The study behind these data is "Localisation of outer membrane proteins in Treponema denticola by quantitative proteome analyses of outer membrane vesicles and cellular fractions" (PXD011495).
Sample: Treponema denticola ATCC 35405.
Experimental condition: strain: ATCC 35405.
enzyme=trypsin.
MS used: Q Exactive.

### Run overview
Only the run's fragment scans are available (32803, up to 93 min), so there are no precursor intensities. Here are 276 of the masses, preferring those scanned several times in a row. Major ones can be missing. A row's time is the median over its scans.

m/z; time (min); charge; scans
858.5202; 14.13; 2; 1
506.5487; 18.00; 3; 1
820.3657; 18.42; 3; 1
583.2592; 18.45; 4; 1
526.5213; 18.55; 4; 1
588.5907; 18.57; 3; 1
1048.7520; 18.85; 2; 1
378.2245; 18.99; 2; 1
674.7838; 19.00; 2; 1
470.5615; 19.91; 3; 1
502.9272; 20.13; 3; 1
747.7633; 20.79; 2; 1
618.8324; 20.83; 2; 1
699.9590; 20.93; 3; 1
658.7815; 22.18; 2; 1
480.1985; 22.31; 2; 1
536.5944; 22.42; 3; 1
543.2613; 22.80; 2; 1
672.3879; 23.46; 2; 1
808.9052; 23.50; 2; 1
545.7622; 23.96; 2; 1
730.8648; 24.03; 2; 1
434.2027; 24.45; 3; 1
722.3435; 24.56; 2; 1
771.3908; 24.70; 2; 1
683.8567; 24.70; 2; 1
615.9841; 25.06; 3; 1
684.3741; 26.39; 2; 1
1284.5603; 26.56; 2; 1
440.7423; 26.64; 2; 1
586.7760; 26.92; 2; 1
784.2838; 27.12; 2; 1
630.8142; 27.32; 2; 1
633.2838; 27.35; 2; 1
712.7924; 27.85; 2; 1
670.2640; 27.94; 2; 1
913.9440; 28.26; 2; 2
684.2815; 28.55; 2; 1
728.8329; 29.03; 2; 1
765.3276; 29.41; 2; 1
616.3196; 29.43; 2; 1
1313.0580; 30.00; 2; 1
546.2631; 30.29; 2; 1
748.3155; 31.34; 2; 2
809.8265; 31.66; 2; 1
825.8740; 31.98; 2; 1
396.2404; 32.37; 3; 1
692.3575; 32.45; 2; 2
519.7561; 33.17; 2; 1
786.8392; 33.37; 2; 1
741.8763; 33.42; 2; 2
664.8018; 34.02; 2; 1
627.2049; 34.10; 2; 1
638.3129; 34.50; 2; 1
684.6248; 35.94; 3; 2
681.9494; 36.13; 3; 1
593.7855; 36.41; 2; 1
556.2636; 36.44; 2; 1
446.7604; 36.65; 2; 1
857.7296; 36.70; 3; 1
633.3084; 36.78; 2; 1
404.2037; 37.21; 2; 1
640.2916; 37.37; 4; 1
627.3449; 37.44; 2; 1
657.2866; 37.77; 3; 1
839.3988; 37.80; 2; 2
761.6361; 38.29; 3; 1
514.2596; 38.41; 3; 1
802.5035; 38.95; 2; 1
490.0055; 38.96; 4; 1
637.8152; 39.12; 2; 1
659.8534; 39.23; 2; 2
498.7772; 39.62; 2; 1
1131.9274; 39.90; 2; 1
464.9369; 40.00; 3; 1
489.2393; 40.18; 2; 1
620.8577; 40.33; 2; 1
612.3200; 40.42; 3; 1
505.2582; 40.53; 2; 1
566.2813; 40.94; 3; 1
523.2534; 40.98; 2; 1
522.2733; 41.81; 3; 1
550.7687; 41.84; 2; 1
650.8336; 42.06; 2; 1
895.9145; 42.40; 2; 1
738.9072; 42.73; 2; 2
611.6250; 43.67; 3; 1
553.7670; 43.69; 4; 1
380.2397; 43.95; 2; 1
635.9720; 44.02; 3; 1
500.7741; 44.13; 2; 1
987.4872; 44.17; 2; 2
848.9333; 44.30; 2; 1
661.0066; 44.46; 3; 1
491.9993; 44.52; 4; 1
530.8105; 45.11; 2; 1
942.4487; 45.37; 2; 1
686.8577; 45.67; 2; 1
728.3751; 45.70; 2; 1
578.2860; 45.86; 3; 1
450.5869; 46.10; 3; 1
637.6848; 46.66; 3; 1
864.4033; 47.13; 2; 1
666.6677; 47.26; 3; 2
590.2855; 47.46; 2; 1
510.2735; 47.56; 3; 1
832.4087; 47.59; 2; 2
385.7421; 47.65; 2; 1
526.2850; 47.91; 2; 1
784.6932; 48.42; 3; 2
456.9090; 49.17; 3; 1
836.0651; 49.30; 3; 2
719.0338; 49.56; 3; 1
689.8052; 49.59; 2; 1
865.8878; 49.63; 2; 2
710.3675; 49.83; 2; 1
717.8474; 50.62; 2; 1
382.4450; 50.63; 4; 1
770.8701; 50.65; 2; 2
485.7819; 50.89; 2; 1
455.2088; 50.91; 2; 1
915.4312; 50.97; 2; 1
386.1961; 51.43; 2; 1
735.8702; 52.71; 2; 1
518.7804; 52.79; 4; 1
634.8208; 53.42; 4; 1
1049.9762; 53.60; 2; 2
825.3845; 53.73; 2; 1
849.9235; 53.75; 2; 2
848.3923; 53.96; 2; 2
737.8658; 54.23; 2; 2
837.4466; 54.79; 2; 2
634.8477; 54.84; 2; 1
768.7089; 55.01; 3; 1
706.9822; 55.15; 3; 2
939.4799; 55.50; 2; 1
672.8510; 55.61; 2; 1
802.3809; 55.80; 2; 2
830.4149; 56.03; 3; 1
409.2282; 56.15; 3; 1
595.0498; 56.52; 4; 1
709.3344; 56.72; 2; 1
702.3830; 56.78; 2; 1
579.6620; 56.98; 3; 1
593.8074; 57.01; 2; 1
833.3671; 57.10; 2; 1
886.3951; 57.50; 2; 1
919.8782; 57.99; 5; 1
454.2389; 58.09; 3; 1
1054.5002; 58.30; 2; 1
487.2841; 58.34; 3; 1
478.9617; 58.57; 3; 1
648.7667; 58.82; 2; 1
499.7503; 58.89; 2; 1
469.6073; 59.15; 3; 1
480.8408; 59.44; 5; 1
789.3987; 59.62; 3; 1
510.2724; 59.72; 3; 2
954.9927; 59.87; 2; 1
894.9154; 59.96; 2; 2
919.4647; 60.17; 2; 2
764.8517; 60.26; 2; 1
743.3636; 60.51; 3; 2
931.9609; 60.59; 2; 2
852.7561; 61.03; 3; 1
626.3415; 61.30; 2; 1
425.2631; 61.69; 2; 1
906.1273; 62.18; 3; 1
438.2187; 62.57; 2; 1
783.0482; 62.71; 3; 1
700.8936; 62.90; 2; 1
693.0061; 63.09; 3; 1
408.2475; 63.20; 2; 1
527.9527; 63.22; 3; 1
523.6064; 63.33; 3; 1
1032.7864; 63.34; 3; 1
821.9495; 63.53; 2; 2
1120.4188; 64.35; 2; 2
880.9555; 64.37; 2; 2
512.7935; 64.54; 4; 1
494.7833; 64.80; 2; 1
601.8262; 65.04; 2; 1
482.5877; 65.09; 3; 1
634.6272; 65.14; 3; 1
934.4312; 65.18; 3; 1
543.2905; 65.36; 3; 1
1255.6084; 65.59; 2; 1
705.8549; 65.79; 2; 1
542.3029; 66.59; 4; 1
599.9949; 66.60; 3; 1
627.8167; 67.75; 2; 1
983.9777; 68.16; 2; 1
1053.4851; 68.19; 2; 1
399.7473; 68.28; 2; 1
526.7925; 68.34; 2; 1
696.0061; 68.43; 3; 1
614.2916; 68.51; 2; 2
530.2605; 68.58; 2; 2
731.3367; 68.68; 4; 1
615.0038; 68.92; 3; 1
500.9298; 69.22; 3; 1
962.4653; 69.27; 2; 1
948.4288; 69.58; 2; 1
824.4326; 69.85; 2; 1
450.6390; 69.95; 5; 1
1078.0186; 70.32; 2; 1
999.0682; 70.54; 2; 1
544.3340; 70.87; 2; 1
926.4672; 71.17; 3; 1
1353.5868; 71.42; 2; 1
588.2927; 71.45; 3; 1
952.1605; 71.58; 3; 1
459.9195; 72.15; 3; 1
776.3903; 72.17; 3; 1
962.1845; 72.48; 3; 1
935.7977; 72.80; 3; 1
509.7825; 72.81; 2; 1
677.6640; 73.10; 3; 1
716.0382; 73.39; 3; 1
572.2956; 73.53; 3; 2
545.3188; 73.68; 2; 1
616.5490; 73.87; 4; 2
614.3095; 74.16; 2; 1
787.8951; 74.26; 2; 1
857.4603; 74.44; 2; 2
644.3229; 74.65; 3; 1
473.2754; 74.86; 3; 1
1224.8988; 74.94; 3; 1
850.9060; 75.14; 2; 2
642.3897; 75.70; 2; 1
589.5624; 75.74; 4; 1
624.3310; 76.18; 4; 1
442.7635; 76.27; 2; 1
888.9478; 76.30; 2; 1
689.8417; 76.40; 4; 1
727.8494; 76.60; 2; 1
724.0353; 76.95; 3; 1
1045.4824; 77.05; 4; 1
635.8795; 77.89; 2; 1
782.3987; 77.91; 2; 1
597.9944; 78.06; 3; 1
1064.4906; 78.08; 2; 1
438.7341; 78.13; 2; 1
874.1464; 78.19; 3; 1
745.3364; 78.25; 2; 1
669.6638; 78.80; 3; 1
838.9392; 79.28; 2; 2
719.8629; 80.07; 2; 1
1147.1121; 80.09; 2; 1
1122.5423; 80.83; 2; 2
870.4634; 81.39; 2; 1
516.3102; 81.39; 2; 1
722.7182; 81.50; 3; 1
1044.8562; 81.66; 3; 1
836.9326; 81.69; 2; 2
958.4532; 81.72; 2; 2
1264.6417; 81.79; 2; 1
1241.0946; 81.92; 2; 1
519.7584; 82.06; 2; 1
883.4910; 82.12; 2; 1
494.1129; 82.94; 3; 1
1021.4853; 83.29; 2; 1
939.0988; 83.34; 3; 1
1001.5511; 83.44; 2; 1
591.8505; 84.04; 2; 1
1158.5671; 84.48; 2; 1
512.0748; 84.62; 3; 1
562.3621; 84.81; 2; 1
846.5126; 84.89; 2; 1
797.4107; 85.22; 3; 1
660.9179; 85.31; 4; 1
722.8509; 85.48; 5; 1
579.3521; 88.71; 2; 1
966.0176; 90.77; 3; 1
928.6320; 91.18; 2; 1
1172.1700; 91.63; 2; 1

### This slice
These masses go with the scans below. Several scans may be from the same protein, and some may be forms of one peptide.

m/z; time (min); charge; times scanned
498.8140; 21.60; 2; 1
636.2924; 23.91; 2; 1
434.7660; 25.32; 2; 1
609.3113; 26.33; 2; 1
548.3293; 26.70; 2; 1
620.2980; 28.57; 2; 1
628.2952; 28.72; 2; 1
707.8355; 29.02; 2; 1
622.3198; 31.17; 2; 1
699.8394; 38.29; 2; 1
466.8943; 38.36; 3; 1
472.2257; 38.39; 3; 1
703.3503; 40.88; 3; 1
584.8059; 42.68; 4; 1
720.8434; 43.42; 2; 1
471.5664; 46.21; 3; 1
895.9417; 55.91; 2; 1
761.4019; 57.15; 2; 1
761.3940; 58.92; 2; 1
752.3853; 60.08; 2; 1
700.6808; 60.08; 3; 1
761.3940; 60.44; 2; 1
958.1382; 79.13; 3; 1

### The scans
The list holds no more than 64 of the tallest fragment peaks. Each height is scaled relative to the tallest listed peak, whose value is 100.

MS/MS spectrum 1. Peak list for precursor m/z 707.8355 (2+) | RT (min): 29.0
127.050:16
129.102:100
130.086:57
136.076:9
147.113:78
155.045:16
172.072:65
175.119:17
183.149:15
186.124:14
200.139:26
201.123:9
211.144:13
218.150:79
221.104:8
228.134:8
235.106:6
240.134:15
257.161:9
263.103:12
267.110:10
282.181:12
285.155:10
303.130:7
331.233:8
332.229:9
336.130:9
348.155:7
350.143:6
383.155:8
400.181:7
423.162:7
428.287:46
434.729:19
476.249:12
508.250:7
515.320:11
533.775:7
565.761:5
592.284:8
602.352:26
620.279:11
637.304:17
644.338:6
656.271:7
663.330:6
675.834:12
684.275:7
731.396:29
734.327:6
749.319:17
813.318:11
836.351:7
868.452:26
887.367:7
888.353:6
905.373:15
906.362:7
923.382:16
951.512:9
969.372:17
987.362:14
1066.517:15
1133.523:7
Proposed sequence: GNLDM(ox)HESSPLAK (firm, 99%)
Assignments: 147.11 -> y1+, 218.15 -> y2+, 331.23 -> y3+, 428.29 -> y4+, 515.32 -> y5+, 602.35 -> y6+, 731.40 -> y7+, 868.45 -> y8+, 434.73 -> y8++, 508.25 -> y9++, 565.76 -> y10++, 172.07 -> b2+, 285.16 -> b3+, 400.18 -> b4+, 684.28 -> b6+, 813.32 -> b7+, 129.10 -> y1-H2O+, 130.09 -> y1-NH3+, 200.14 -> y2-H2O+, 201.12 -> y2-NH3+, 476.25 -> y9-CH4SO++, 1066.52 -> y10-CH4SO+, 155.05 -> b2-NH3+, 383.16 -> b4-NH3+, 620.28 -> b6-CH4SO+, 749.32 -> b7-CH4SO+, 836.35 -> b8-CH4SO+, 923.38 -> b9-CH4SO+, 969.37 -> b9-H2O+, 1133.52 -> b11-CH4SO+, 257.16 -> a3+, 675.83 -> p-CH4SO++, 183.15 -> PL-CO internal, 211.14 -> PL internal, 228.13 -> NL internal, 267.11 -> HE internal, 282.18 -> PLA internal

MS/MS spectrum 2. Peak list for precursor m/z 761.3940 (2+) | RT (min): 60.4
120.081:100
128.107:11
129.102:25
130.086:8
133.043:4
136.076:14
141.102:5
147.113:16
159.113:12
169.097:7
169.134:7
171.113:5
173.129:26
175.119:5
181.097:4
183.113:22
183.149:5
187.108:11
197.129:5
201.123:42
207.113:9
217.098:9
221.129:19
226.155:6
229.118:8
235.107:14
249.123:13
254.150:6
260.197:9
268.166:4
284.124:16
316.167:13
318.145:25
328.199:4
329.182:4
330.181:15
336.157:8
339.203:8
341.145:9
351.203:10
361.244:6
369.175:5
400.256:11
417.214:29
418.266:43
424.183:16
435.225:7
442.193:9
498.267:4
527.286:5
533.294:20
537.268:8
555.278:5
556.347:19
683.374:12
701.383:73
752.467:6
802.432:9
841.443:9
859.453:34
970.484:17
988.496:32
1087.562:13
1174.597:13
Proposed sequence: VTFSVEGTPAN(deam)GTLK (firm, 99%)
Assignments: 147.11 -> y1+, 260.20 -> y2+, 361.24 -> y3+, 418.27 -> y4+, 533.29 -> y5+, 701.38 -> y7+, 802.43 -> y8+, 859.45 -> y9+, 988.50 -> y10+, 1087.56 -> y11+, 1174.60 -> y12+, 201.12 -> b2+, 435.23 -> b4+, 129.10 -> y1-H2O+, 130.09 -> y1-NH3+, 400.26 -> y4-H2O+, 683.37 -> y7-H2O+, 841.44 -> y9-H2O+, 970.48 -> y10-H2O+, 183.11 -> b2-H2O+, 330.18 -> b3-H2O+, 417.21 -> b4-H2O+, 173.13 -> a2+, 141.10 -> PA-CO internal, 159.11 -> SV-CO internal, 169.10 -> PA internal, 187.11 -> SV internal, 207.11 -> FS-CO internal, 217.10 -> FS-H2O internal, 221.13 -> TF-CO internal, 229.12 -> VE internal, 235.11 -> FS internal, 249.12 -> TF internal, 284.12 -> PAN(deam) internal, 318.15 -> TFS-H2O internal, 336.16 -> TFS internal, 341.15 -> PAN(deam)G internal, 442.19 -> PAN(deam)GT internal, 555.28 -> PAN(deam)GTL internal, 120.08 -> imm(F)

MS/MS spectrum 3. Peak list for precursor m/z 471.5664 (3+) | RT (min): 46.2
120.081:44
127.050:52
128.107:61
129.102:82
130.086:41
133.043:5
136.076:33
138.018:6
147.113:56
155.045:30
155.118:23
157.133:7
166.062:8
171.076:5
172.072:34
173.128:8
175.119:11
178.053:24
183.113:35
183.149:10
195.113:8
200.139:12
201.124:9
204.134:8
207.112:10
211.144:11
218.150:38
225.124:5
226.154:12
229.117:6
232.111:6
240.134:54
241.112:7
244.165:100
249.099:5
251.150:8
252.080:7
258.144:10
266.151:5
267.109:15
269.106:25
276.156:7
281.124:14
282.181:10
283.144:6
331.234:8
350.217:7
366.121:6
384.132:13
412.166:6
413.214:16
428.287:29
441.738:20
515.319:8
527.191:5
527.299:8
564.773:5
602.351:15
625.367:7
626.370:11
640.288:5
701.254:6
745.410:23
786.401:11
Relative to scan 1, the neutral mass is about 1.98 Da lighter. Recurring here: that scan's b2+, y1+, y2+, y3+, y4+, y5+ and y6+. Moved by the same mass, divided by the ion's charge: that scan's y10++ to 564.77.
Proposed sequence: GNLDMHE(me)SSPLAK (good, 90%)
Assignments: 147.11 -> y1+, 218.15 -> y2+, 331.23 -> y3+, 428.29 -> y4+, 515.32 -> y5+, 602.35 -> y6+, 745.41 -> y7+, 441.74 -> y8++, 564.77 -> y10++, 172.07 -> b2+, 129.10 -> y1-H2O+, 130.09 -> y1-NH3+, 200.14 -> y2-H2O+, 201.12 -> y2-NH3+, 155.05 -> b2-NH3+, 282.18 -> PLA internal, 384.13 -> DMH internal, 412.17 -> MHE(me) internal, 527.19 -> DMHE(me) internal

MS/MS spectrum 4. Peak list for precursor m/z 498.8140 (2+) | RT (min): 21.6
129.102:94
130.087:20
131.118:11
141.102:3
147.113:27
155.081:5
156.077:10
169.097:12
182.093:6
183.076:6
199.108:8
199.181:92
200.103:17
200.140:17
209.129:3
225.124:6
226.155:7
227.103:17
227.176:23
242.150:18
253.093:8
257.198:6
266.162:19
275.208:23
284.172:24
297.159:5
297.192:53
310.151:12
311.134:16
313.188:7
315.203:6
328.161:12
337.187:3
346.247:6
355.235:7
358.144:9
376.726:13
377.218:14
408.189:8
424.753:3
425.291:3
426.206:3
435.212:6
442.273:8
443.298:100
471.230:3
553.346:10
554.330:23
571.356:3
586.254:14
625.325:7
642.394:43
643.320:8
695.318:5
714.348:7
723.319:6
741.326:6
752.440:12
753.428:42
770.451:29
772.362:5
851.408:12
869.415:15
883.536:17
Proposed sequence: ILQAQPAKK (firm, 99%)
Assignments: 147.11 -> y1+, 275.21 -> y2+, 346.25 -> y3+, 443.30 -> y4+, 571.36 -> y5+, 642.39 -> y6+, 770.45 -> y7+, 883.54 -> y8+, 442.27 -> y8++, 227.18 -> b2+, 355.24 -> b3+, 554.33 -> b5+, 129.10 -> y1-H2O+, 130.09 -> y1-NH3+, 257.20 -> y2-H2O+, 425.29 -> y4-H2O+, 313.19 -> y6-NH3++, 753.43 -> y7-NH3+, 377.22 -> y7-NH3++, 199.18 -> a2+, 141.10 -> PA-CO internal, 169.10 -> PA internal, 200.10 -> QA internal, 200.14 -> AK internal, 242.15 -> LQ internal, 297.19 -> PAK internal, 328.16 -> QAQ internal

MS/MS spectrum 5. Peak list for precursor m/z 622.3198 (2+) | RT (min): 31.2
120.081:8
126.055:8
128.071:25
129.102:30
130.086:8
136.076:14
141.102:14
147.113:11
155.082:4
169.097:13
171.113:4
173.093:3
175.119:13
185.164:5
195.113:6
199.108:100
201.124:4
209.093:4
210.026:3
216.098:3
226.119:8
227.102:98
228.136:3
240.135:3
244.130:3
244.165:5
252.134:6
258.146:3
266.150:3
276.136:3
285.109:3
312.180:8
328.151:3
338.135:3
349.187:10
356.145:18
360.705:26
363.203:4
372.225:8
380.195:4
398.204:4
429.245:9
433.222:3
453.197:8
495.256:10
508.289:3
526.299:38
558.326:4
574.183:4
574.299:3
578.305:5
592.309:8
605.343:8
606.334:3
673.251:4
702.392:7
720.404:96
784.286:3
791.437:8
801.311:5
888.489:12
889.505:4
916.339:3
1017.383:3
Proposed sequence: (+26)-AEEPAPPPGPQK (good, 90%)
Assignments: 147.11 -> y1+, 372.23 -> y3+, 429.25 -> y4+, 526.30 -> y5+, 312.18 -> y6++, 720.40 -> y7+, 360.71 -> y7++, 791.44 -> y8+, 888.49 -> y9+, 227.10 -> b2+, 356.15 -> b3+, 453.20 -> b4+, 129.10 -> y1-H2O+, 130.09 -> y1-NH3+, 258.15 -> y2-NH3+, 209.09 -> b2-H2O+, 338.14 -> b3-H2O+, 199.11 -> a2+, 328.15 -> a3+, 141.10 -> PA-CO internal, 155.08 -> PG internal, 169.10 -> PA internal, 195.11 -> PP internal, 226.12 -> PQ internal, 252.13 -> PPG internal, 266.15 -> PAP internal, 349.19 -> PPPG internal, 363.20 -> PAPP internal, 380.20 -> PGPQ internal, 574.30 -> PPPGPQ internal

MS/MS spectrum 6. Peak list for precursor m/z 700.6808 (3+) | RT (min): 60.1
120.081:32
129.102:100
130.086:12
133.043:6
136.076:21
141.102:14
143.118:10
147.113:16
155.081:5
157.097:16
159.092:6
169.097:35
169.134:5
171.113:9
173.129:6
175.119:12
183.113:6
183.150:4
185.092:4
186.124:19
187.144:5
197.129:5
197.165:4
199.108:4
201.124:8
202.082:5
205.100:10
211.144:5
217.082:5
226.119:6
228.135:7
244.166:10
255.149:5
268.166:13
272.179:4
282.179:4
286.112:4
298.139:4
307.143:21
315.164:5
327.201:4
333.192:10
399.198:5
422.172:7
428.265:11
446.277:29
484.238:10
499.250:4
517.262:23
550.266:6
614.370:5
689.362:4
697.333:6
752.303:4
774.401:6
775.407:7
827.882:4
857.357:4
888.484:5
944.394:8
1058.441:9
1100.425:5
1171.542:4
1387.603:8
Proposed sequence: FGKLPAVTDINSC(cam)FKDC(cam)K (firm, 99%)
Assignments: 147.11 -> y1+, 307.14 -> y2+, 422.17 -> y3+, 550.27 -> y4+, 697.33 -> y5+, 857.36 -> y6+, 944.39 -> y7+, 1058.44 -> y8+, 1387.60 -> y11+, 827.88 -> y14++, 205.10 -> b2+, 333.19 -> b3+, 446.28 -> b4+, 614.37 -> b6+, 129.10 -> y1-H2O+, 130.09 -> y1-NH3+, 428.27 -> b4-H2O+, 268.17 -> PAV internal, 282.18 -> LPA internal, 315.16 -> INS internal, 484.24 -> PAVTD internal, 120.08 -> imm(F), 133.04 -> imm(C(cam))

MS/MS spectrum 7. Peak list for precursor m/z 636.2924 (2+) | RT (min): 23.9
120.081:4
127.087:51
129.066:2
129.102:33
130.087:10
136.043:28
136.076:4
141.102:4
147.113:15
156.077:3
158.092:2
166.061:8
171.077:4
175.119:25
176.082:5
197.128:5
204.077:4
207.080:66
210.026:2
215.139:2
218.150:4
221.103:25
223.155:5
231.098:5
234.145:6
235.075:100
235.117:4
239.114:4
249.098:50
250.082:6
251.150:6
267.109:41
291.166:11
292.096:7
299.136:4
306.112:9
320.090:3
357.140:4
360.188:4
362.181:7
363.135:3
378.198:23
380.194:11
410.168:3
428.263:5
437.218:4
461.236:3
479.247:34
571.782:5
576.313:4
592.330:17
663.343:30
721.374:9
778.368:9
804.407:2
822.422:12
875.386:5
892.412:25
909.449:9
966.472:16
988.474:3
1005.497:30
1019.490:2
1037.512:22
Proposed sequence: AM(diox)AGSTEITSGSK (good, 85%)
Assignments: 147.11 -> y1+, 234.15 -> y2+, 291.17 -> y3+, 378.20 -> y4+, 479.25 -> y5+, 592.33 -> y6+, 721.37 -> y7+, 822.42 -> y8+, 909.45 -> y9+, 966.47 -> y10+, 1037.51 -> y11+, 235.08 -> b2+, 306.11 -> b3+, 363.14 -> b4+, 129.10 -> y1-H2O+, 130.09 -> y1-NH3+, 360.19 -> y4-H2O+, 461.24 -> y5-H2O+, 804.41 -> y8-H2O+, 207.08 -> a2+, 129.07 -> AG internal, 197.13 -> IT-H2O internal, 215.14 -> IT internal, 231.10 -> TE internal, 292.10 -> M(diox)AG internal

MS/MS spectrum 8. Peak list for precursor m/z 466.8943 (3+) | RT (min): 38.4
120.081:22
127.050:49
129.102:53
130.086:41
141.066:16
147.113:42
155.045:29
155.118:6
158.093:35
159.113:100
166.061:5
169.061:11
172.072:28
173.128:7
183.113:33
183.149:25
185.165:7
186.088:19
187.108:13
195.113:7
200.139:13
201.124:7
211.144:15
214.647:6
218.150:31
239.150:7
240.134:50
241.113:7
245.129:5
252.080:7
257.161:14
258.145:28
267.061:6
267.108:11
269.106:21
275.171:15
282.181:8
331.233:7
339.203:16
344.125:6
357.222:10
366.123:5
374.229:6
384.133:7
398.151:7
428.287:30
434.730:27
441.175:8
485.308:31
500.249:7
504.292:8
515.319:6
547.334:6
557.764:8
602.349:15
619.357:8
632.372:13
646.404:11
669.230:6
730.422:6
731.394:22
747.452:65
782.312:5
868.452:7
Compared with scan 3, this peptide measures about 14.02 Da lighter. The peaks in common include scan 3's b2+, y1+, y2+, y3+, y4+, y5+ and y6+. Shifted by that mass, divided by the ion's charge: that scan's y7+ to 731.39, y8++ to 434.73, y10++ to 557.76.
Proposed sequence: GNLDMHESSPLAK (firm, 99%)
Assignments: 147.11 -> y1+, 218.15 -> y2+, 331.23 -> y3+, 428.29 -> y4+, 214.65 -> y4++, 515.32 -> y5+, 602.35 -> y6+, 731.39 -> y7+, 868.45 -> y8+, 434.73 -> y8++, 500.25 -> y9++, 557.76 -> y10++, 172.07 -> b2+, 129.10 -> y1-H2O+, 130.09 -> y1-NH3+, 200.14 -> y2-H2O+, 201.12 -> y2-NH3+, 155.05 -> b2-NH3+, 257.16 -> a3+, 282.18 -> PLA internal, 384.13 -> DMH internal, 398.15 -> MHE internal, 441.18 -> HESS internal

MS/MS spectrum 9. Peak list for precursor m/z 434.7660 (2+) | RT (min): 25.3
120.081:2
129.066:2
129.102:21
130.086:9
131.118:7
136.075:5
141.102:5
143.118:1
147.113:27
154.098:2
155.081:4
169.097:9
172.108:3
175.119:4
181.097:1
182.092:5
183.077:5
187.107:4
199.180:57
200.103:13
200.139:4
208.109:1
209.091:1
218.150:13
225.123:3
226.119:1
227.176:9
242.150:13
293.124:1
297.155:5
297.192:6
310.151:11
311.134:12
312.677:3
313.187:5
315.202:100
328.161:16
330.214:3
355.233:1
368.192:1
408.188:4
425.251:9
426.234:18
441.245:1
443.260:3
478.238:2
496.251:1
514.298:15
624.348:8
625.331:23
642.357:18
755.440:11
Relative to scan 4, the neutral mass is about 128.10 Da lighter. Shared peaks include scan 4's b2+, b3+ and y1+. Moved by the same mass: scan 4's y3+ to 218.15 (y2+ here), y4+ to 315.20 (y3+ here), y5+ to 443.26 (y4+ here), y6+ to 514.30 (y5+ here), y7+ to 642.36 (y6+ here).
Proposed sequence: ILQAQPAK (firm, 99%)
Assignments: 147.11 -> y1+, 218.15 -> y2+, 315.20 -> y3+, 443.26 -> y4+, 514.30 -> y5+, 642.36 -> y6+, 755.44 -> y7+, 227.18 -> b2+, 355.23 -> b3+, 129.10 -> y1-H2O+, 130.09 -> y1-NH3+, 200.14 -> y2-H2O+, 297.19 -> y3-H2O+, 425.25 -> y4-H2O+, 426.23 -> y4-NH3+, 625.33 -> y6-NH3+, 199.18 -> a2+, 141.10 -> PA-CO internal, 169.10 -> PA internal, 172.11 -> QA-CO internal, 200.10 -> QA internal, 226.12 -> QP internal, 242.15 -> LQ internal, 297.16 -> AQP internal, 313.19 -> LQA internal, 328.16 -> QAQ internal, 368.19 -> AQPA internal, 441.25 -> LQAQ internal

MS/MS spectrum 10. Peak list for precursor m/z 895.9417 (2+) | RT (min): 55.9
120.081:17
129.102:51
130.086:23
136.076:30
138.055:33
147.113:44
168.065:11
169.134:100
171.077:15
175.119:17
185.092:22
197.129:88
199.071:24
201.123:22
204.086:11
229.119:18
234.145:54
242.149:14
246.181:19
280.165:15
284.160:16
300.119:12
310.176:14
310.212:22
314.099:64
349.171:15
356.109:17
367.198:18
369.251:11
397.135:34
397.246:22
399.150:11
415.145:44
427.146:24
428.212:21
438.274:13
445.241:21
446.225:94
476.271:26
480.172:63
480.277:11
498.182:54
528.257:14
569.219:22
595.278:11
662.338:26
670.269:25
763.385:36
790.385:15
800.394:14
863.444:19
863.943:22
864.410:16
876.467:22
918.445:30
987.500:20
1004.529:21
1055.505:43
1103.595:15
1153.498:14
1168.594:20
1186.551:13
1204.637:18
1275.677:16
Proposed sequence: (+26)-DGDTTATVQITGETEVK (good, 90%)
Assignments: 147.11 -> y1+, 246.18 -> y2+, 476.27 -> y4+, 662.34 -> y6+, 763.39 -> y7+, 876.47 -> y8+, 1004.53 -> y9+, 1103.60 -> y10+, 1204.64 -> y11+, 1275.68 -> y12+, 199.07 -> b2+, 314.10 -> b3+, 415.15 -> b4+, 1186.55 -> b12+, 129.10 -> y1-H2O+, 130.09 -> y1-NH3+, 987.50 -> y9-NH3+, 397.14 -> b4-H2O+, 498.18 -> b5-H2O+, 569.22 -> b6-H2O+, 670.27 -> b7-H2O+, 171.08 -> a2+

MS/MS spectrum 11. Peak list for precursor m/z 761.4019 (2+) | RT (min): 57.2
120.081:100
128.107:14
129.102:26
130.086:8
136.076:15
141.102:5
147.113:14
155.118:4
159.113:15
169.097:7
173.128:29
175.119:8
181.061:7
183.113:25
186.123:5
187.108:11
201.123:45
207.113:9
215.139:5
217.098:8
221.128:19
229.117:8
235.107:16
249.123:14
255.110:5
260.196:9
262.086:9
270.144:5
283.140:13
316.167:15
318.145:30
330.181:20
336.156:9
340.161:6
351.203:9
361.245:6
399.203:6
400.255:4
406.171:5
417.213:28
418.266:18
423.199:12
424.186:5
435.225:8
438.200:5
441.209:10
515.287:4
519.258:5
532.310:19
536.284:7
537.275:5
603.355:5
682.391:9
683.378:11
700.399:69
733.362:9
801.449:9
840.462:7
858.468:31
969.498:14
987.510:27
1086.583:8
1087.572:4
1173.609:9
Proposed sequence: VTFSVEGTPANGTLK at M+1 (firm, 99%)
Assignments: 147.11 -> y1+, 260.20 -> y2+, 361.25 -> y3+, 418.27 -> y4+, 532.31 -> y5+, 700.40 -> y7+, 801.45 -> y8+, 858.47 -> y9+, 987.51 -> y10+, 1086.58 -> y11+, 1173.61 -> y12+, 201.12 -> b2+, 435.23 -> b4+, 129.10 -> y1-H2O+, 130.09 -> y1-NH3+, 400.26 -> y4-H2O+, 515.29 -> y5-NH3+, 682.39 -> y7-H2O+, 683.38 -> y7-NH3+, 840.46 -> y9-H2O+, 969.50 -> y10-H2O+, 183.11 -> b2-H2O+, 330.18 -> b3-H2O+, 417.21 -> b4-H2O+, 173.13 -> a2+, 141.10 -> PA-CO internal, 159.11 -> SV-CO internal, 169.10 -> PA internal, 187.11 -> SV internal, 207.11 -> FS-CO internal, 215.14 -> TL internal, 217.10 -> FS-H2O internal, 221.13 -> TF-CO internal, 229.12 -> VE internal, 235.11 -> FS internal, 249.12 -> TF internal, 270.14 -> TPA internal, 283.14 -> PAN internal, 318.15 -> TFS-H2O internal, 336.16 -> TFS internal, 340.16 -> PANG internal, 441.21 -> PANGT internal, 120.08 -> imm(F)

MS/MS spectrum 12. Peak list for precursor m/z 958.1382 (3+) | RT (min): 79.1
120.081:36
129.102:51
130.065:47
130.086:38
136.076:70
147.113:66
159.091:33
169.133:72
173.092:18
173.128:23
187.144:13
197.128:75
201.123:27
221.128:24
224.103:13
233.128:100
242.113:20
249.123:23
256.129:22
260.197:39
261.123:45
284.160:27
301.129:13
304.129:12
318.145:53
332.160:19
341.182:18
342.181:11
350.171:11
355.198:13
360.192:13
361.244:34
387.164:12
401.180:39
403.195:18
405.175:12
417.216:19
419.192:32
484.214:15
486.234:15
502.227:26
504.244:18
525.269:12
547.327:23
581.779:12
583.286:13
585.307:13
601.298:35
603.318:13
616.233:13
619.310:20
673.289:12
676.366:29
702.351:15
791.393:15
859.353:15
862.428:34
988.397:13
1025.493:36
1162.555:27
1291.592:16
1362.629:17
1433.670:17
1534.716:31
Proposed sequence: VPYGTTVTFTATVTAAEHYADEWTIK (firm, 99%)
Assignments: 147.11 -> y1+, 260.20 -> y2+, 361.24 -> y3+, 547.33 -> y4+, 676.37 -> y5+, 791.39 -> y6+, 862.43 -> y7+, 1025.49 -> y8+, 1162.56 -> y9+, 581.78 -> y9++, 1291.59 -> y10+, 1362.63 -> y11+, 1433.67 -> y12+, 1534.72 -> y13+, 197.13 -> b2+, 360.19 -> b3+, 417.22 -> b4+, 619.31 -> b6+, 129.10 -> y1-H2O+, 130.09 -> y1-NH3+, 504.24 -> y8-H2O++, 342.18 -> b3-H2O+, 601.30 -> b6-H2O+, 169.13 -> a2+, 173.09 -> TA internal, 173.13 -> TV-CO internal, 201.12 -> TV internal, 221.13 -> TF-CO internal, 233.13 -> PY-CO internal, 249.12 -> TF internal, 261.12 -> PY internal, 301.13 -> HY internal, 318.15 -> PYG internal, 332.16 -> TFT-H2O internal, 350.17 -> TFT internal, 419.19 -> PYGT internal, 120.08 -> imm(F), 136.08 -> imm(Y), 159.09 -> imm(W)

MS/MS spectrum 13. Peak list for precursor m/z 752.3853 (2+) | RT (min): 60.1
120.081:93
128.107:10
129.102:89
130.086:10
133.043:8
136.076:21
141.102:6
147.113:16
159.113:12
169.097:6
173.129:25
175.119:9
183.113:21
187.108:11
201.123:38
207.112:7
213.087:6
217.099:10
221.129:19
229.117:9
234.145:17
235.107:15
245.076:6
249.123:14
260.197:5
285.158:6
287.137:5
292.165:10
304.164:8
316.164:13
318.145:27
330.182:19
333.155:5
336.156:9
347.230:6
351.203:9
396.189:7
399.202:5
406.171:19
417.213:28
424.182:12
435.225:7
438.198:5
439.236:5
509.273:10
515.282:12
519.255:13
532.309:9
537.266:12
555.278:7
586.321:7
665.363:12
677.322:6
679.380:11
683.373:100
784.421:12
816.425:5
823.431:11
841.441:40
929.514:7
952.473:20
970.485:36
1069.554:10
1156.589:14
Against scan 2, the neutral mass is about 18.02 Da lighter. Recurring here: scan 2's b2+, b4+, y1+ and y2+. Shifted by that mass: scan 2's y5+ to 515.28, y7+ to 683.37, y8+ to 784.42, y9+ to 841.44, y10+ to 970.49.
Proposed sequence: VTFSVEGTPAN(-nh3)GTLK (fair, 65%)
Assignments: 147.11 -> y1+, 260.20 -> y2+, 515.28 -> y5+, 586.32 -> y6+, 683.37 -> y7+, 784.42 -> y8+, 841.44 -> y9+, 970.49 -> y10+, 1069.55 -> y11+, 1156.59 -> y12+, 201.12 -> b2+, 435.23 -> b4+, 129.10 -> y1-H2O+, 130.09 -> y1-NH3+, 665.36 -> y7-H2O+, 823.43 -> y9-H2O+, 952.47 -> y10-H2O+, 183.11 -> b2-H2O+, 330.18 -> b3-H2O+, 417.21 -> b4-H2O+, 173.13 -> a2+, 141.10 -> PA-CO internal, 159.11 -> SV-CO internal, 169.10 -> PA internal, 187.11 -> SV internal, 207.11 -> FS-CO internal, 217.10 -> FS-H2O internal, 221.13 -> TF-CO internal, 229.12 -> VE internal, 235.11 -> FS internal, 249.12 -> TF internal, 318.15 -> TFS-H2O internal, 336.16 -> TFS internal, 424.18 -> PAN(-nh3)GT internal, 537.27 -> PAN(-nh3)GTL internal, 120.08 -> imm(F)

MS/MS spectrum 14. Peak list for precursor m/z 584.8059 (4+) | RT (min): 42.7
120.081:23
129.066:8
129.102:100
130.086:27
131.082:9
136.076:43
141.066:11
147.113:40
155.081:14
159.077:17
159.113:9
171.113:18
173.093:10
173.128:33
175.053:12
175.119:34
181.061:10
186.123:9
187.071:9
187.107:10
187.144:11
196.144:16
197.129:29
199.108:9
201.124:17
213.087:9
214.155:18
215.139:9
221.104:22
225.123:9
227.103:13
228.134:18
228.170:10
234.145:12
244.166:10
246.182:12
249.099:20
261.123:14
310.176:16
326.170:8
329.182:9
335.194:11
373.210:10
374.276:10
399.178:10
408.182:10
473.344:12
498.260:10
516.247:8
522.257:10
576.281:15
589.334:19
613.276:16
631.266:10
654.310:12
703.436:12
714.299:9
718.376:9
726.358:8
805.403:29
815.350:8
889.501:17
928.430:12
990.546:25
Proposed sequence: TGGKDGDTTATVQITGETEVKVK at M+1 (good, 90%)
Assignments: 147.11 -> y1+, 246.18 -> y2+, 374.28 -> y3+, 473.34 -> y4+, 703.44 -> y6+, 889.50 -> y8+, 990.55 -> y9+, 159.08 -> b2+, 516.25 -> b6+, 631.27 -> b7+, 129.10 -> y1-H2O+, 130.09 -> y1-NH3+, 228.17 -> y2-H2O+, 141.07 -> b2-H2O+, 714.30 -> b8-H2O+, 815.35 -> b9-H2O+, 408.18 -> b9-H2O++, 131.08 -> a2+, 329.18 -> TVQ internal, 373.21 -> TATV internal

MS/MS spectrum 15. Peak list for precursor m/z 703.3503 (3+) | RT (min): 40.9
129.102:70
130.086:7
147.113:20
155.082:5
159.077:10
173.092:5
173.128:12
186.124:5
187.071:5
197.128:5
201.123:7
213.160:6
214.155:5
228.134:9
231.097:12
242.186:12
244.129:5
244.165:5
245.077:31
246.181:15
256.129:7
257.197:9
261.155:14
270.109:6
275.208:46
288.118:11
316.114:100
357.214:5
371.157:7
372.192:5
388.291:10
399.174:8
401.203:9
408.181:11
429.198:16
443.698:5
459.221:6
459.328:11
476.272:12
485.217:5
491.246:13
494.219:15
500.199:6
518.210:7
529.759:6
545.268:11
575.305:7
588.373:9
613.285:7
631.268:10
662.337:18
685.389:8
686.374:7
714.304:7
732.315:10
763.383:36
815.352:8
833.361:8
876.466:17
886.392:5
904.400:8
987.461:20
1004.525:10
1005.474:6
Against scan 10, the neutral mass is about 317.16 Da heavier. Recurring here: scan 10's y1+, y2+, y4+, y6+, y7+, y8+ and y9+. Shifted by that mass: scan 10's b3+ to 631.27 (b7+ here), b4+ to 732.32 (b8+ here).
Proposed sequence: TGGKDGDTTATVQITGETEVK (firm, 99%)
Assignments: 147.11 -> y1+, 246.18 -> y2+, 476.27 -> y4+, 662.34 -> y6+, 763.38 -> y7+, 876.47 -> y8+, 1004.53 -> y9+, 159.08 -> b2+, 459.22 -> b5+, 631.27 -> b7+, 732.32 -> b8+, 833.36 -> b9+, 904.40 -> b10+, 129.10 -> y1-H2O+, 130.09 -> y1-NH3+, 357.21 -> y3-H2O+, 714.30 -> b8-H2O+, 815.35 -> b9-H2O+, 408.18 -> b9-H2O++, 886.39 -> b10-H2O+, 443.70 -> b10-H2O++, 494.22 -> b11-H2O++, 270.11 -> TGE-H2O internal, 288.12 -> TGE internal, 401.20 -> ITGE internal

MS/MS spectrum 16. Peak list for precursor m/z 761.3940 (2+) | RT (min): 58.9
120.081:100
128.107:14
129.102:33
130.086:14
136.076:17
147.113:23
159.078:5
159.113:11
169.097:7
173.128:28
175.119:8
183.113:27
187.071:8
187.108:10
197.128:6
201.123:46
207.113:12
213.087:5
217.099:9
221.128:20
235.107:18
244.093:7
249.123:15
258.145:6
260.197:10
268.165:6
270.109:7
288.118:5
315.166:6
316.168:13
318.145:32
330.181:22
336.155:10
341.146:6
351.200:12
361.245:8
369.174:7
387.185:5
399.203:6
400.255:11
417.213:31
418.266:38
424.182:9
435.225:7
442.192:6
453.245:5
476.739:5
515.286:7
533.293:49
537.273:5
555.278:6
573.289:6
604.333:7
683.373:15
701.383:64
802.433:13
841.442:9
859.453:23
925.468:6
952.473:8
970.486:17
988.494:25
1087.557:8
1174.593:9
Same precursor as scan 2, but 2 min earlier. Recurring here: scan 2's y4+, y5+, y7+, y8+, y9+, y10+, y11+ and y12+.
Proposed sequence: VTFSVEGTPAN(deam)GTLK (firm, 99%)
Assignments: 147.11 -> y1+, 260.20 -> y2+, 361.25 -> y3+, 418.27 -> y4+, 533.29 -> y5+, 604.33 -> y6+, 701.38 -> y7+, 802.43 -> y8+, 859.45 -> y9+, 988.49 -> y10+, 1087.56 -> y11+, 1174.59 -> y12+, 201.12 -> b2+, 435.23 -> b4+, 129.10 -> y1-H2O+, 130.09 -> y1-NH3+, 400.26 -> y4-H2O+, 515.29 -> y5-H2O+, 683.37 -> y7-H2O+, 841.44 -> y9-H2O+, 970.49 -> y10-H2O+, 183.11 -> b2-H2O+, 330.18 -> b3-H2O+, 417.21 -> b4-H2O+, 173.13 -> a2+, 159.08 -> GT internal, 159.11 -> SV-CO internal, 169.10 -> PA internal, 187.07 -> EG internal, 187.11 -> SV internal, 207.11 -> FS-CO internal, 217.10 -> FS-H2O internal, 221.13 -> TF-CO internal, 235.11 -> FS internal, 244.09 -> AN(deam)G internal, 249.12 -> TF internal, 270.11 -> EGT-H2O internal, 288.12 -> EGT internal, 318.15 -> TFS-H2O internal, 336.16 -> TFS internal, 341.15 -> PAN(deam)G internal, 387.19 -> VEGT internal, 442.19 -> PAN(deam)GT internal, 555.28 -> PAN(deam)GTL internal, 120.08 -> imm(F)

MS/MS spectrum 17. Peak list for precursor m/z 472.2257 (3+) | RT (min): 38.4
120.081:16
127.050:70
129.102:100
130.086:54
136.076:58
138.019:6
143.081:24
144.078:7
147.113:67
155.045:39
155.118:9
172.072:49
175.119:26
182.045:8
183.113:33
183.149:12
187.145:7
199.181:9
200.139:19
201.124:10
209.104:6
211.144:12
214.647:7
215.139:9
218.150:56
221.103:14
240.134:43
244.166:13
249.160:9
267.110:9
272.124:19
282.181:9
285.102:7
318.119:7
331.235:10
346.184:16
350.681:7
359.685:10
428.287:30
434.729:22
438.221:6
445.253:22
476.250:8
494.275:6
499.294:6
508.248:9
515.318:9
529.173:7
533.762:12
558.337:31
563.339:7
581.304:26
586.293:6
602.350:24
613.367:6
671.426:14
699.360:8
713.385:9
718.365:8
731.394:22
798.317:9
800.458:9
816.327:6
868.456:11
Same neutral mass as scan 1, in a different charge state, but 9 min later. The peaks in common include that scan's y3+, y4+, y5+, y6+, y7+, y8+, y8++ and y9++.
Proposed sequence: GNLDM(ox)HESSPLAK (firm, 99%)
Assignments: 147.11 -> y1+, 218.15 -> y2+, 331.24 -> y3+, 428.29 -> y4+, 214.65 -> y4++, 515.32 -> y5+, 602.35 -> y6+, 731.39 -> y7+, 868.46 -> y8+, 434.73 -> y8++, 508.25 -> y9++, 172.07 -> b2+, 129.10 -> y1-H2O+, 130.09 -> y1-NH3+, 200.14 -> y2-H2O+, 201.12 -> y2-NH3+, 249.16 -> y5-H2O++, 713.39 -> y7-H2O+, 476.25 -> y9-CH4SO++, 155.05 -> b2-NH3+, 144.08 -> a2+, 272.12 -> SSP internal, 282.18 -> PLA internal, 529.17 -> DM(ox)HE internal

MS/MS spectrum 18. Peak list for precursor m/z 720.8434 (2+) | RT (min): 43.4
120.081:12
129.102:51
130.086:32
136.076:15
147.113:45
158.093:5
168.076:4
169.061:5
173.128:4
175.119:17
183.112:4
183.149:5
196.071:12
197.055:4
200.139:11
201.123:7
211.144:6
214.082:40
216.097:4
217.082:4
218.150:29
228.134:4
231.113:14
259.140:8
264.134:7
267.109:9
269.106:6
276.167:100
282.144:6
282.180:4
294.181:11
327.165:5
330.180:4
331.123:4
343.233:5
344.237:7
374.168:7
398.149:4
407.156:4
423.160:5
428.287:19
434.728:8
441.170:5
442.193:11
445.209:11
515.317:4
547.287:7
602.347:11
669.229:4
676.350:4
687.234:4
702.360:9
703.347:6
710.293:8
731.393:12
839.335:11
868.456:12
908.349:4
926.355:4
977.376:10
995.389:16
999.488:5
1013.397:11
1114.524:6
Against scan 8, the neutral mass is about 42.01 Da heavier. The peaks in common include scan 8's y1+, y2+, y4+, y5+, y6+, y7+, y8+ and y8++. Moved by the same mass: scan 8's b2+ to 214.08.
Proposed sequence: (ac)-GNLDMHESSPLAK (fair, 75%)
Assignments: 147.11 -> y1+, 218.15 -> y2+, 428.29 -> y4+, 515.32 -> y5+, 602.35 -> y6+, 731.39 -> y7+, 868.46 -> y8+, 434.73 -> y8++, 999.49 -> y9+, 1114.52 -> y10+, 214.08 -> b2+, 327.17 -> b3+, 442.19 -> b4+, 710.29 -> b6+, 839.34 -> b7+, 926.36 -> b8+, 1013.40 -> b9+, 129.10 -> y1-H2O+, 130.09 -> y1-NH3+, 200.14 -> y2-H2O+, 201.12 -> y2-NH3+, 196.07 -> b2-H2O+, 197.06 -> b2-NH3+, 908.35 -> b8-H2O+, 995.39 -> b9-H2O+, 183.15 -> PL-CO internal, 211.14 -> PL internal, 217.08 -> ES internal, 228.13 -> NL internal, 267.11 -> HE internal, 269.11 -> MH internal, 282.18 -> PLA internal, 398.15 -> MHE internal, 441.17 -> HESS internal

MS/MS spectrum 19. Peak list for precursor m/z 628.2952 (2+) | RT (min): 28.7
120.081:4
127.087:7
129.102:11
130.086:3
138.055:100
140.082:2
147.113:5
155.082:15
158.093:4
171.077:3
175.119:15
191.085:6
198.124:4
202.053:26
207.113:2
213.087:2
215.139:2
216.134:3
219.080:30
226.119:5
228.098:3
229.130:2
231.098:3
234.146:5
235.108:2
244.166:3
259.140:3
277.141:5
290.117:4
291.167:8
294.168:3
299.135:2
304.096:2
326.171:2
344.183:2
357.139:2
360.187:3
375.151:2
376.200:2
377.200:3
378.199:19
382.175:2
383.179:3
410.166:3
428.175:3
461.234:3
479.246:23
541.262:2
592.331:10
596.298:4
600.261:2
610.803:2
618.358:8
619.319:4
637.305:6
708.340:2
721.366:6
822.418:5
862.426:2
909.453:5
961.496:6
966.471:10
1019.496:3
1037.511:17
Relative to scan 7, this peptide measures about 15.99 Da lighter. Shared peaks include that scan's y4+, y5+, y6+, y7+, y8+, y9+, y10+ and y11+. Shifted by that mass: scan 7's b2+ to 219.08, b3+ to 290.12.
Proposed sequence: AM(ox)AGSTEITSGSK (firm, 99%)
Assignments: 147.11 -> y1+, 234.15 -> y2+, 291.17 -> y3+, 378.20 -> y4+, 479.25 -> y5+, 592.33 -> y6+, 721.37 -> y7+, 822.42 -> y8+, 909.45 -> y9+, 966.47 -> y10+, 1037.51 -> y11+, 219.08 -> b2+, 290.12 -> b3+, 129.10 -> y1-H2O+, 130.09 -> y1-NH3+, 216.13 -> y2-H2O+, 360.19 -> y4-H2O+, 461.23 -> y5-H2O+, 1019.50 -> y11-H2O+, 155.08 -> b2-CH4SO+, 226.12 -> b3-CH4SO+, 600.26 -> b7-CH4SO+, 191.09 -> a2+, 596.30 -> p-CH4SO++, 326.17 -> TEI-H2O internal, 344.18 -> TEI internal, 375.15 -> GSTE internal
Looks chimeric with: HRVEDALSATR (2+), giving 175.12 -> y1+, 294.17 -> b2+, 618.36 -> y6+, 637.31 -> b5+, 708.34 -> b6+, 862.43 -> y8+, 961.50 -> y9+

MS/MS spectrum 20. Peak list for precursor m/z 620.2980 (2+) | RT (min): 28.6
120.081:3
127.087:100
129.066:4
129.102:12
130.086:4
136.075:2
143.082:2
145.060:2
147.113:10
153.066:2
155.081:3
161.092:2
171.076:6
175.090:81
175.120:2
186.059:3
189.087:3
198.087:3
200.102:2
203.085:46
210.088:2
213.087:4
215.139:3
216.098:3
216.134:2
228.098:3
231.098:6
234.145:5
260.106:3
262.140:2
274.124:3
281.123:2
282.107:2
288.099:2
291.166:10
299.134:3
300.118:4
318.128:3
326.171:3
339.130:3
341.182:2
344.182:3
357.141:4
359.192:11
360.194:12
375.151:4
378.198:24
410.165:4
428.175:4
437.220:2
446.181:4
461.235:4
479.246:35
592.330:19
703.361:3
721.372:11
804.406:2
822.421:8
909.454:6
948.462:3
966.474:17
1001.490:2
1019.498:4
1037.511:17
Relative to scan 19, this peptide measures about 15.99 Da lighter. Recurring here: scan 19's y4+, y5+, y6+, y7+, y8+, y9+, y10+ and y11+. Moved by the same mass: that scan's b2+ to 203.09, b3+ to 274.12.
Proposed sequence: AMAGSTEITSGSK (firm, 99%)
Assignments: 147.11 -> y1+, 234.15 -> y2+, 291.17 -> y3+, 378.20 -> y4+, 479.25 -> y5+, 592.33 -> y6+, 721.37 -> y7+, 822.42 -> y8+, 909.45 -> y9+, 966.47 -> y10+, 1037.51 -> y11+, 203.09 -> b2+, 274.12 -> b3+, 129.10 -> y1-H2O+, 130.09 -> y1-NH3+, 216.13 -> y2-H2O+, 461.24 -> y5-H2O+, 703.36 -> y7-H2O+, 804.41 -> y8-H2O+, 948.46 -> y10-H2O+, 1019.50 -> y11-H2O+, 175.09 -> a2+, 129.07 -> AG internal, 145.06 -> GS internal, 161.09 -> ST-CO internal, 171.08 -> ST-H2O internal, 189.09 -> ST internal, 198.09 -> AGS-H2O internal, 213.09 -> TE-H2O internal, 215.14 -> IT internal, 216.10 -> AGS internal, 231.10 -> TE internal, 260.11 -> MAG internal, 300.12 -> STE-H2O internal, 318.13 -> STE internal, 326.17 -> TEI-H2O internal, 344.18 -> TEI internal, 359.19 -> ITSG internal, 375.15 -> GSTE internal

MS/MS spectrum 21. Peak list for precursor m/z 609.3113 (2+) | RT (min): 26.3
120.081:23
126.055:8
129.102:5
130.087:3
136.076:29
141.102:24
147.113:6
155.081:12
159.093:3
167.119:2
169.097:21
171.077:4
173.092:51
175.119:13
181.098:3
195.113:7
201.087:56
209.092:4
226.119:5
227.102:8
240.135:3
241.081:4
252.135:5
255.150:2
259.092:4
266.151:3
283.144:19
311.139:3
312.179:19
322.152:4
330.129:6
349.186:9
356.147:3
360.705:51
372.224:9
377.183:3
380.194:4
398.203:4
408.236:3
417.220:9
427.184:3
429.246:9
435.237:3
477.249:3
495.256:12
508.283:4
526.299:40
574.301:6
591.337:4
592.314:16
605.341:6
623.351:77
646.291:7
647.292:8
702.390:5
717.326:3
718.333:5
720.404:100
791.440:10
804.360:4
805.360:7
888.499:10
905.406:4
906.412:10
Against scan 5, this peptide measures about 26.02 Da lighter. Shared peaks include that scan's y3+, y4+, y5+, y6++, y7+, y7++, y8+ and y9+. Moved by the same mass: that scan's b2+ to 201.09, b3+ to 330.13, b4+ to 427.18.
Proposed sequence: AEEPAPPPGPQK (firm, 99%)
Assignments: 147.11 -> y1+, 372.22 -> y3+, 429.25 -> y4+, 526.30 -> y5+, 623.35 -> y6+, 312.18 -> y6++, 720.40 -> y7+, 360.71 -> y7++, 791.44 -> y8+, 888.50 -> y9+, 201.09 -> b2+, 330.13 -> b3+, 427.18 -> b4+, 129.10 -> y1-H2O+, 130.09 -> y1-NH3+, 173.09 -> a2+, 141.10 -> PA-CO internal, 155.08 -> PG internal, 167.12 -> PP-CO internal, 169.10 -> PA internal, 195.11 -> PP internal, 209.09 -> EP-H2O internal, 226.12 -> PQ internal, 227.10 -> EP internal, 241.08 -> EE-H2O internal, 252.14 -> PPG internal, 259.09 -> EE internal, 266.15 -> PAP internal, 349.19 -> PPPG internal, 356.15 -> EEP internal, 380.19 -> PGPQ internal, 477.25 -> PPGPQ internal, 574.30 -> PPPGPQ internal
Looks chimeric with: FYTSAGGDNQR (2+), giving 175.12 -> y1+, 311.14 -> b2+, 417.22 -> y3+, 646.29 -> y6+, 717.33 -> y7+, 804.36 -> y8+, 905.41 -> y9+

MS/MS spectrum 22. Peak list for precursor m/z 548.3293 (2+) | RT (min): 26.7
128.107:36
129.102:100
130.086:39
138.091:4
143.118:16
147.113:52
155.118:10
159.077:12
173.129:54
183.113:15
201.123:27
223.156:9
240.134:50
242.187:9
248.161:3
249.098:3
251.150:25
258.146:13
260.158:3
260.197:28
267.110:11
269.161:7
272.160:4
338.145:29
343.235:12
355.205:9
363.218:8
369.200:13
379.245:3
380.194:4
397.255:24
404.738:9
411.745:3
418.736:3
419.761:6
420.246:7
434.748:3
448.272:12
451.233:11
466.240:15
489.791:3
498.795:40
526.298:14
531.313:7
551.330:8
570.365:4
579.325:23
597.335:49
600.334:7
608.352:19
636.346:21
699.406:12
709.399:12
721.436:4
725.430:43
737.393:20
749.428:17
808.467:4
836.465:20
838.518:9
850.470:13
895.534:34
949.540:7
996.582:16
Proposed sequence: VTGLKAEHLK (firm, 99%)
Assignments: 147.11 -> y1+, 260.20 -> y2+, 397.26 -> y3+, 526.30 -> y4+, 597.34 -> y5+, 725.43 -> y6+, 363.22 -> y6++, 838.52 -> y7+, 419.76 -> y7++, 895.53 -> y8+, 448.27 -> y8++, 996.58 -> y9+, 498.80 -> y9++, 201.12 -> b2+, 258.15 -> b3+, 570.37 -> b6+, 699.41 -> b7+, 836.47 -> b8+, 418.74 -> b8++, 949.54 -> b9+, 129.10 -> y1-H2O+, 130.09 -> y1-NH3+, 242.19 -> y2-H2O+, 379.25 -> y3-H2O+, 579.33 -> y5-H2O+, 489.79 -> y9-H2O++, 183.11 -> b2-H2O+, 240.13 -> b3-H2O+, 173.13 -> a2+, 808.47 -> a8+, 159.08 -> TG internal, 223.16 -> HL-CO internal, 249.10 -> EH-H2O internal, 251.15 -> HL internal, 267.11 -> EH internal, 272.16 -> TGL internal, 338.15 -> AEH internal, 380.19 -> EHL internal, 451.23 -> AEHL internal, 466.24 -> KAEH internal

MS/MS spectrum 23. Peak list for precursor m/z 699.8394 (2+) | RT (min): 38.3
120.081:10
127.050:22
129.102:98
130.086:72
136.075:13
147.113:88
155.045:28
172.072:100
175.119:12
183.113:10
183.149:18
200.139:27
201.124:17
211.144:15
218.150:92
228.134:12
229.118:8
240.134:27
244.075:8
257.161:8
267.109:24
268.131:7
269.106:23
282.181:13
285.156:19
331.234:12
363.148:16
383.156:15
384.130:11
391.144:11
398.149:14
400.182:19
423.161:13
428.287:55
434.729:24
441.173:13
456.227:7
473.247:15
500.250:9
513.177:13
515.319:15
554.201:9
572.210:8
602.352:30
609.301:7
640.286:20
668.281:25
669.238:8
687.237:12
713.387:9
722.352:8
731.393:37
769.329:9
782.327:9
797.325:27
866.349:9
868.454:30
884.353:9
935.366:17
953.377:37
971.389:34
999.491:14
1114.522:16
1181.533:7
Same neutral mass as scan 8, in a different charge state and at about the same time. Shared peaks include that scan's y3+, y4+, y5+, y6+, y7+, y8+, y8++ and y9++.
Proposed sequence: GNLDMHESSPLAK (firm, 99%)
Assignments: 147.11 -> y1+, 218.15 -> y2+, 331.23 -> y3+, 428.29 -> y4+, 515.32 -> y5+, 602.35 -> y6+, 731.39 -> y7+, 868.45 -> y8+, 434.73 -> y8++, 999.49 -> y9+, 500.25 -> y9++, 1114.52 -> y10+, 172.07 -> b2+, 285.16 -> b3+, 400.18 -> b4+, 668.28 -> b6+, 797.33 -> b7+, 884.35 -> b8+, 971.39 -> b9+, 1181.53 -> b11+, 129.10 -> y1-H2O+, 130.09 -> y1-NH3+, 200.14 -> y2-H2O+, 201.12 -> y2-NH3+, 713.39 -> y7-H2O+, 155.05 -> b2-NH3+, 268.13 -> b3-NH3+, 383.16 -> b4-NH3+, 866.35 -> b8-H2O+, 953.38 -> b9-H2O+, 257.16 -> a3+, 640.29 -> a6+, 769.33 -> a7+, 183.15 -> PL-CO internal, 211.14 -> PL internal, 228.13 -> NL internal, 229.12 -> LD internal, 267.11 -> HE internal, 269.11 -> MH internal, 282.18 -> PLA internal, 384.13 -> DMH internal, 398.15 -> MHE internal, 441.17 -> HESS internal, 513.18 -> DMHE internal

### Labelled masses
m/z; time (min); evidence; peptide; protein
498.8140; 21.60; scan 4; ILQAQPAKK; Surface antigen, putative (Q73J41)
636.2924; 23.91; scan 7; AM(diox)AGSTEITSGSK; Surface antigen, putative (Q73J41)
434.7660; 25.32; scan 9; ILQAQPAK; Surface antigen, putative (Q73J41)
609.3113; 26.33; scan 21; AEEPAPPPGPQK; Surface antigen, putative (Q73J41)
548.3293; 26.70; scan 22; VTGLKAEHLK; Surface antigen, putative (Q73J41)
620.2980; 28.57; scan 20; AMAGSTEITSGSK; Surface antigen, putative (Q73J41)
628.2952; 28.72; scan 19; AM(ox)AGSTEITSGSK; Surface antigen, putative (Q73J41)
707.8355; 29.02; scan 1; GNLDM(ox)HESSPLAK; Surface antigen, putative (Q73J41)
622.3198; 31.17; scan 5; (+26)-AEEPAPPPGPQK; Surface antigen, putative (Q73J41)
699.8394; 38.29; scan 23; GNLDMHESSPLAK; Surface antigen, putative (Q73J41)
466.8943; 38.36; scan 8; GNLDMHESSPLAK; Surface antigen, putative (Q73J41)
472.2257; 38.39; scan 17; GNLDM(ox)HESSPLAK; Surface antigen, putative (Q73J41)
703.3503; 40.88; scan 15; TGGKDGDTTATVQITGETEVK; Surface antigen, putative (Q73J41)
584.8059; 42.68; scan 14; TGGKDGDTTATVQITGETEVKVK at M+1; Surface antigen, putative (Q73J41)
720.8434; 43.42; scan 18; (ac)-GNLDMHESSPLAK (uncertain); Surface antigen, putative (Q73J41), if the peptide is right
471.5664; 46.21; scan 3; GNLDMHE(me)SSPLAK; Surface antigen, putative (Q73J41)
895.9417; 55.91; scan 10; (+26)-DGDTTATVQITGETEVK; Surface antigen, putative (Q73J41)
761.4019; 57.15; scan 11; VTFSVEGTPANGTLK at M+1; Surface antigen, putative (Q73J41)
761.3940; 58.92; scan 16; VTFSVEGTPAN(deam)GTLK; Surface antigen, putative (Q73J41)
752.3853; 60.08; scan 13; VTFSVEGTPAN(-nh3)GTLK (uncertain); Surface antigen, putative (Q73J41), if the peptide is right
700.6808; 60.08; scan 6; FGKLPAVTDINSC(cam)FKDC(cam)K; Surface antigen, putative (Q73J41)
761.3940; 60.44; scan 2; VTFSVEGTPAN(deam)GTLK; Surface antigen, putative (Q73J41)
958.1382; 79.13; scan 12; VPYGTTVTFTATVTAAEHYADEWTIK; Surface antigen, putative (Q73J41)

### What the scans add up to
- Scans 1, 2, 3, 4, 5, 6, 7, 8, 9, 10, 11, 12, 14, 15, 16, 17, 19, 20, 21, 22 and 23: 12 peptides of Surface antigen, putative (TDE_2735, Q73J41). These scans cover residues 32-97, 103-125, 160-191 and 196-213 of its 460 residues. Scans 13 and 18 may belong here too.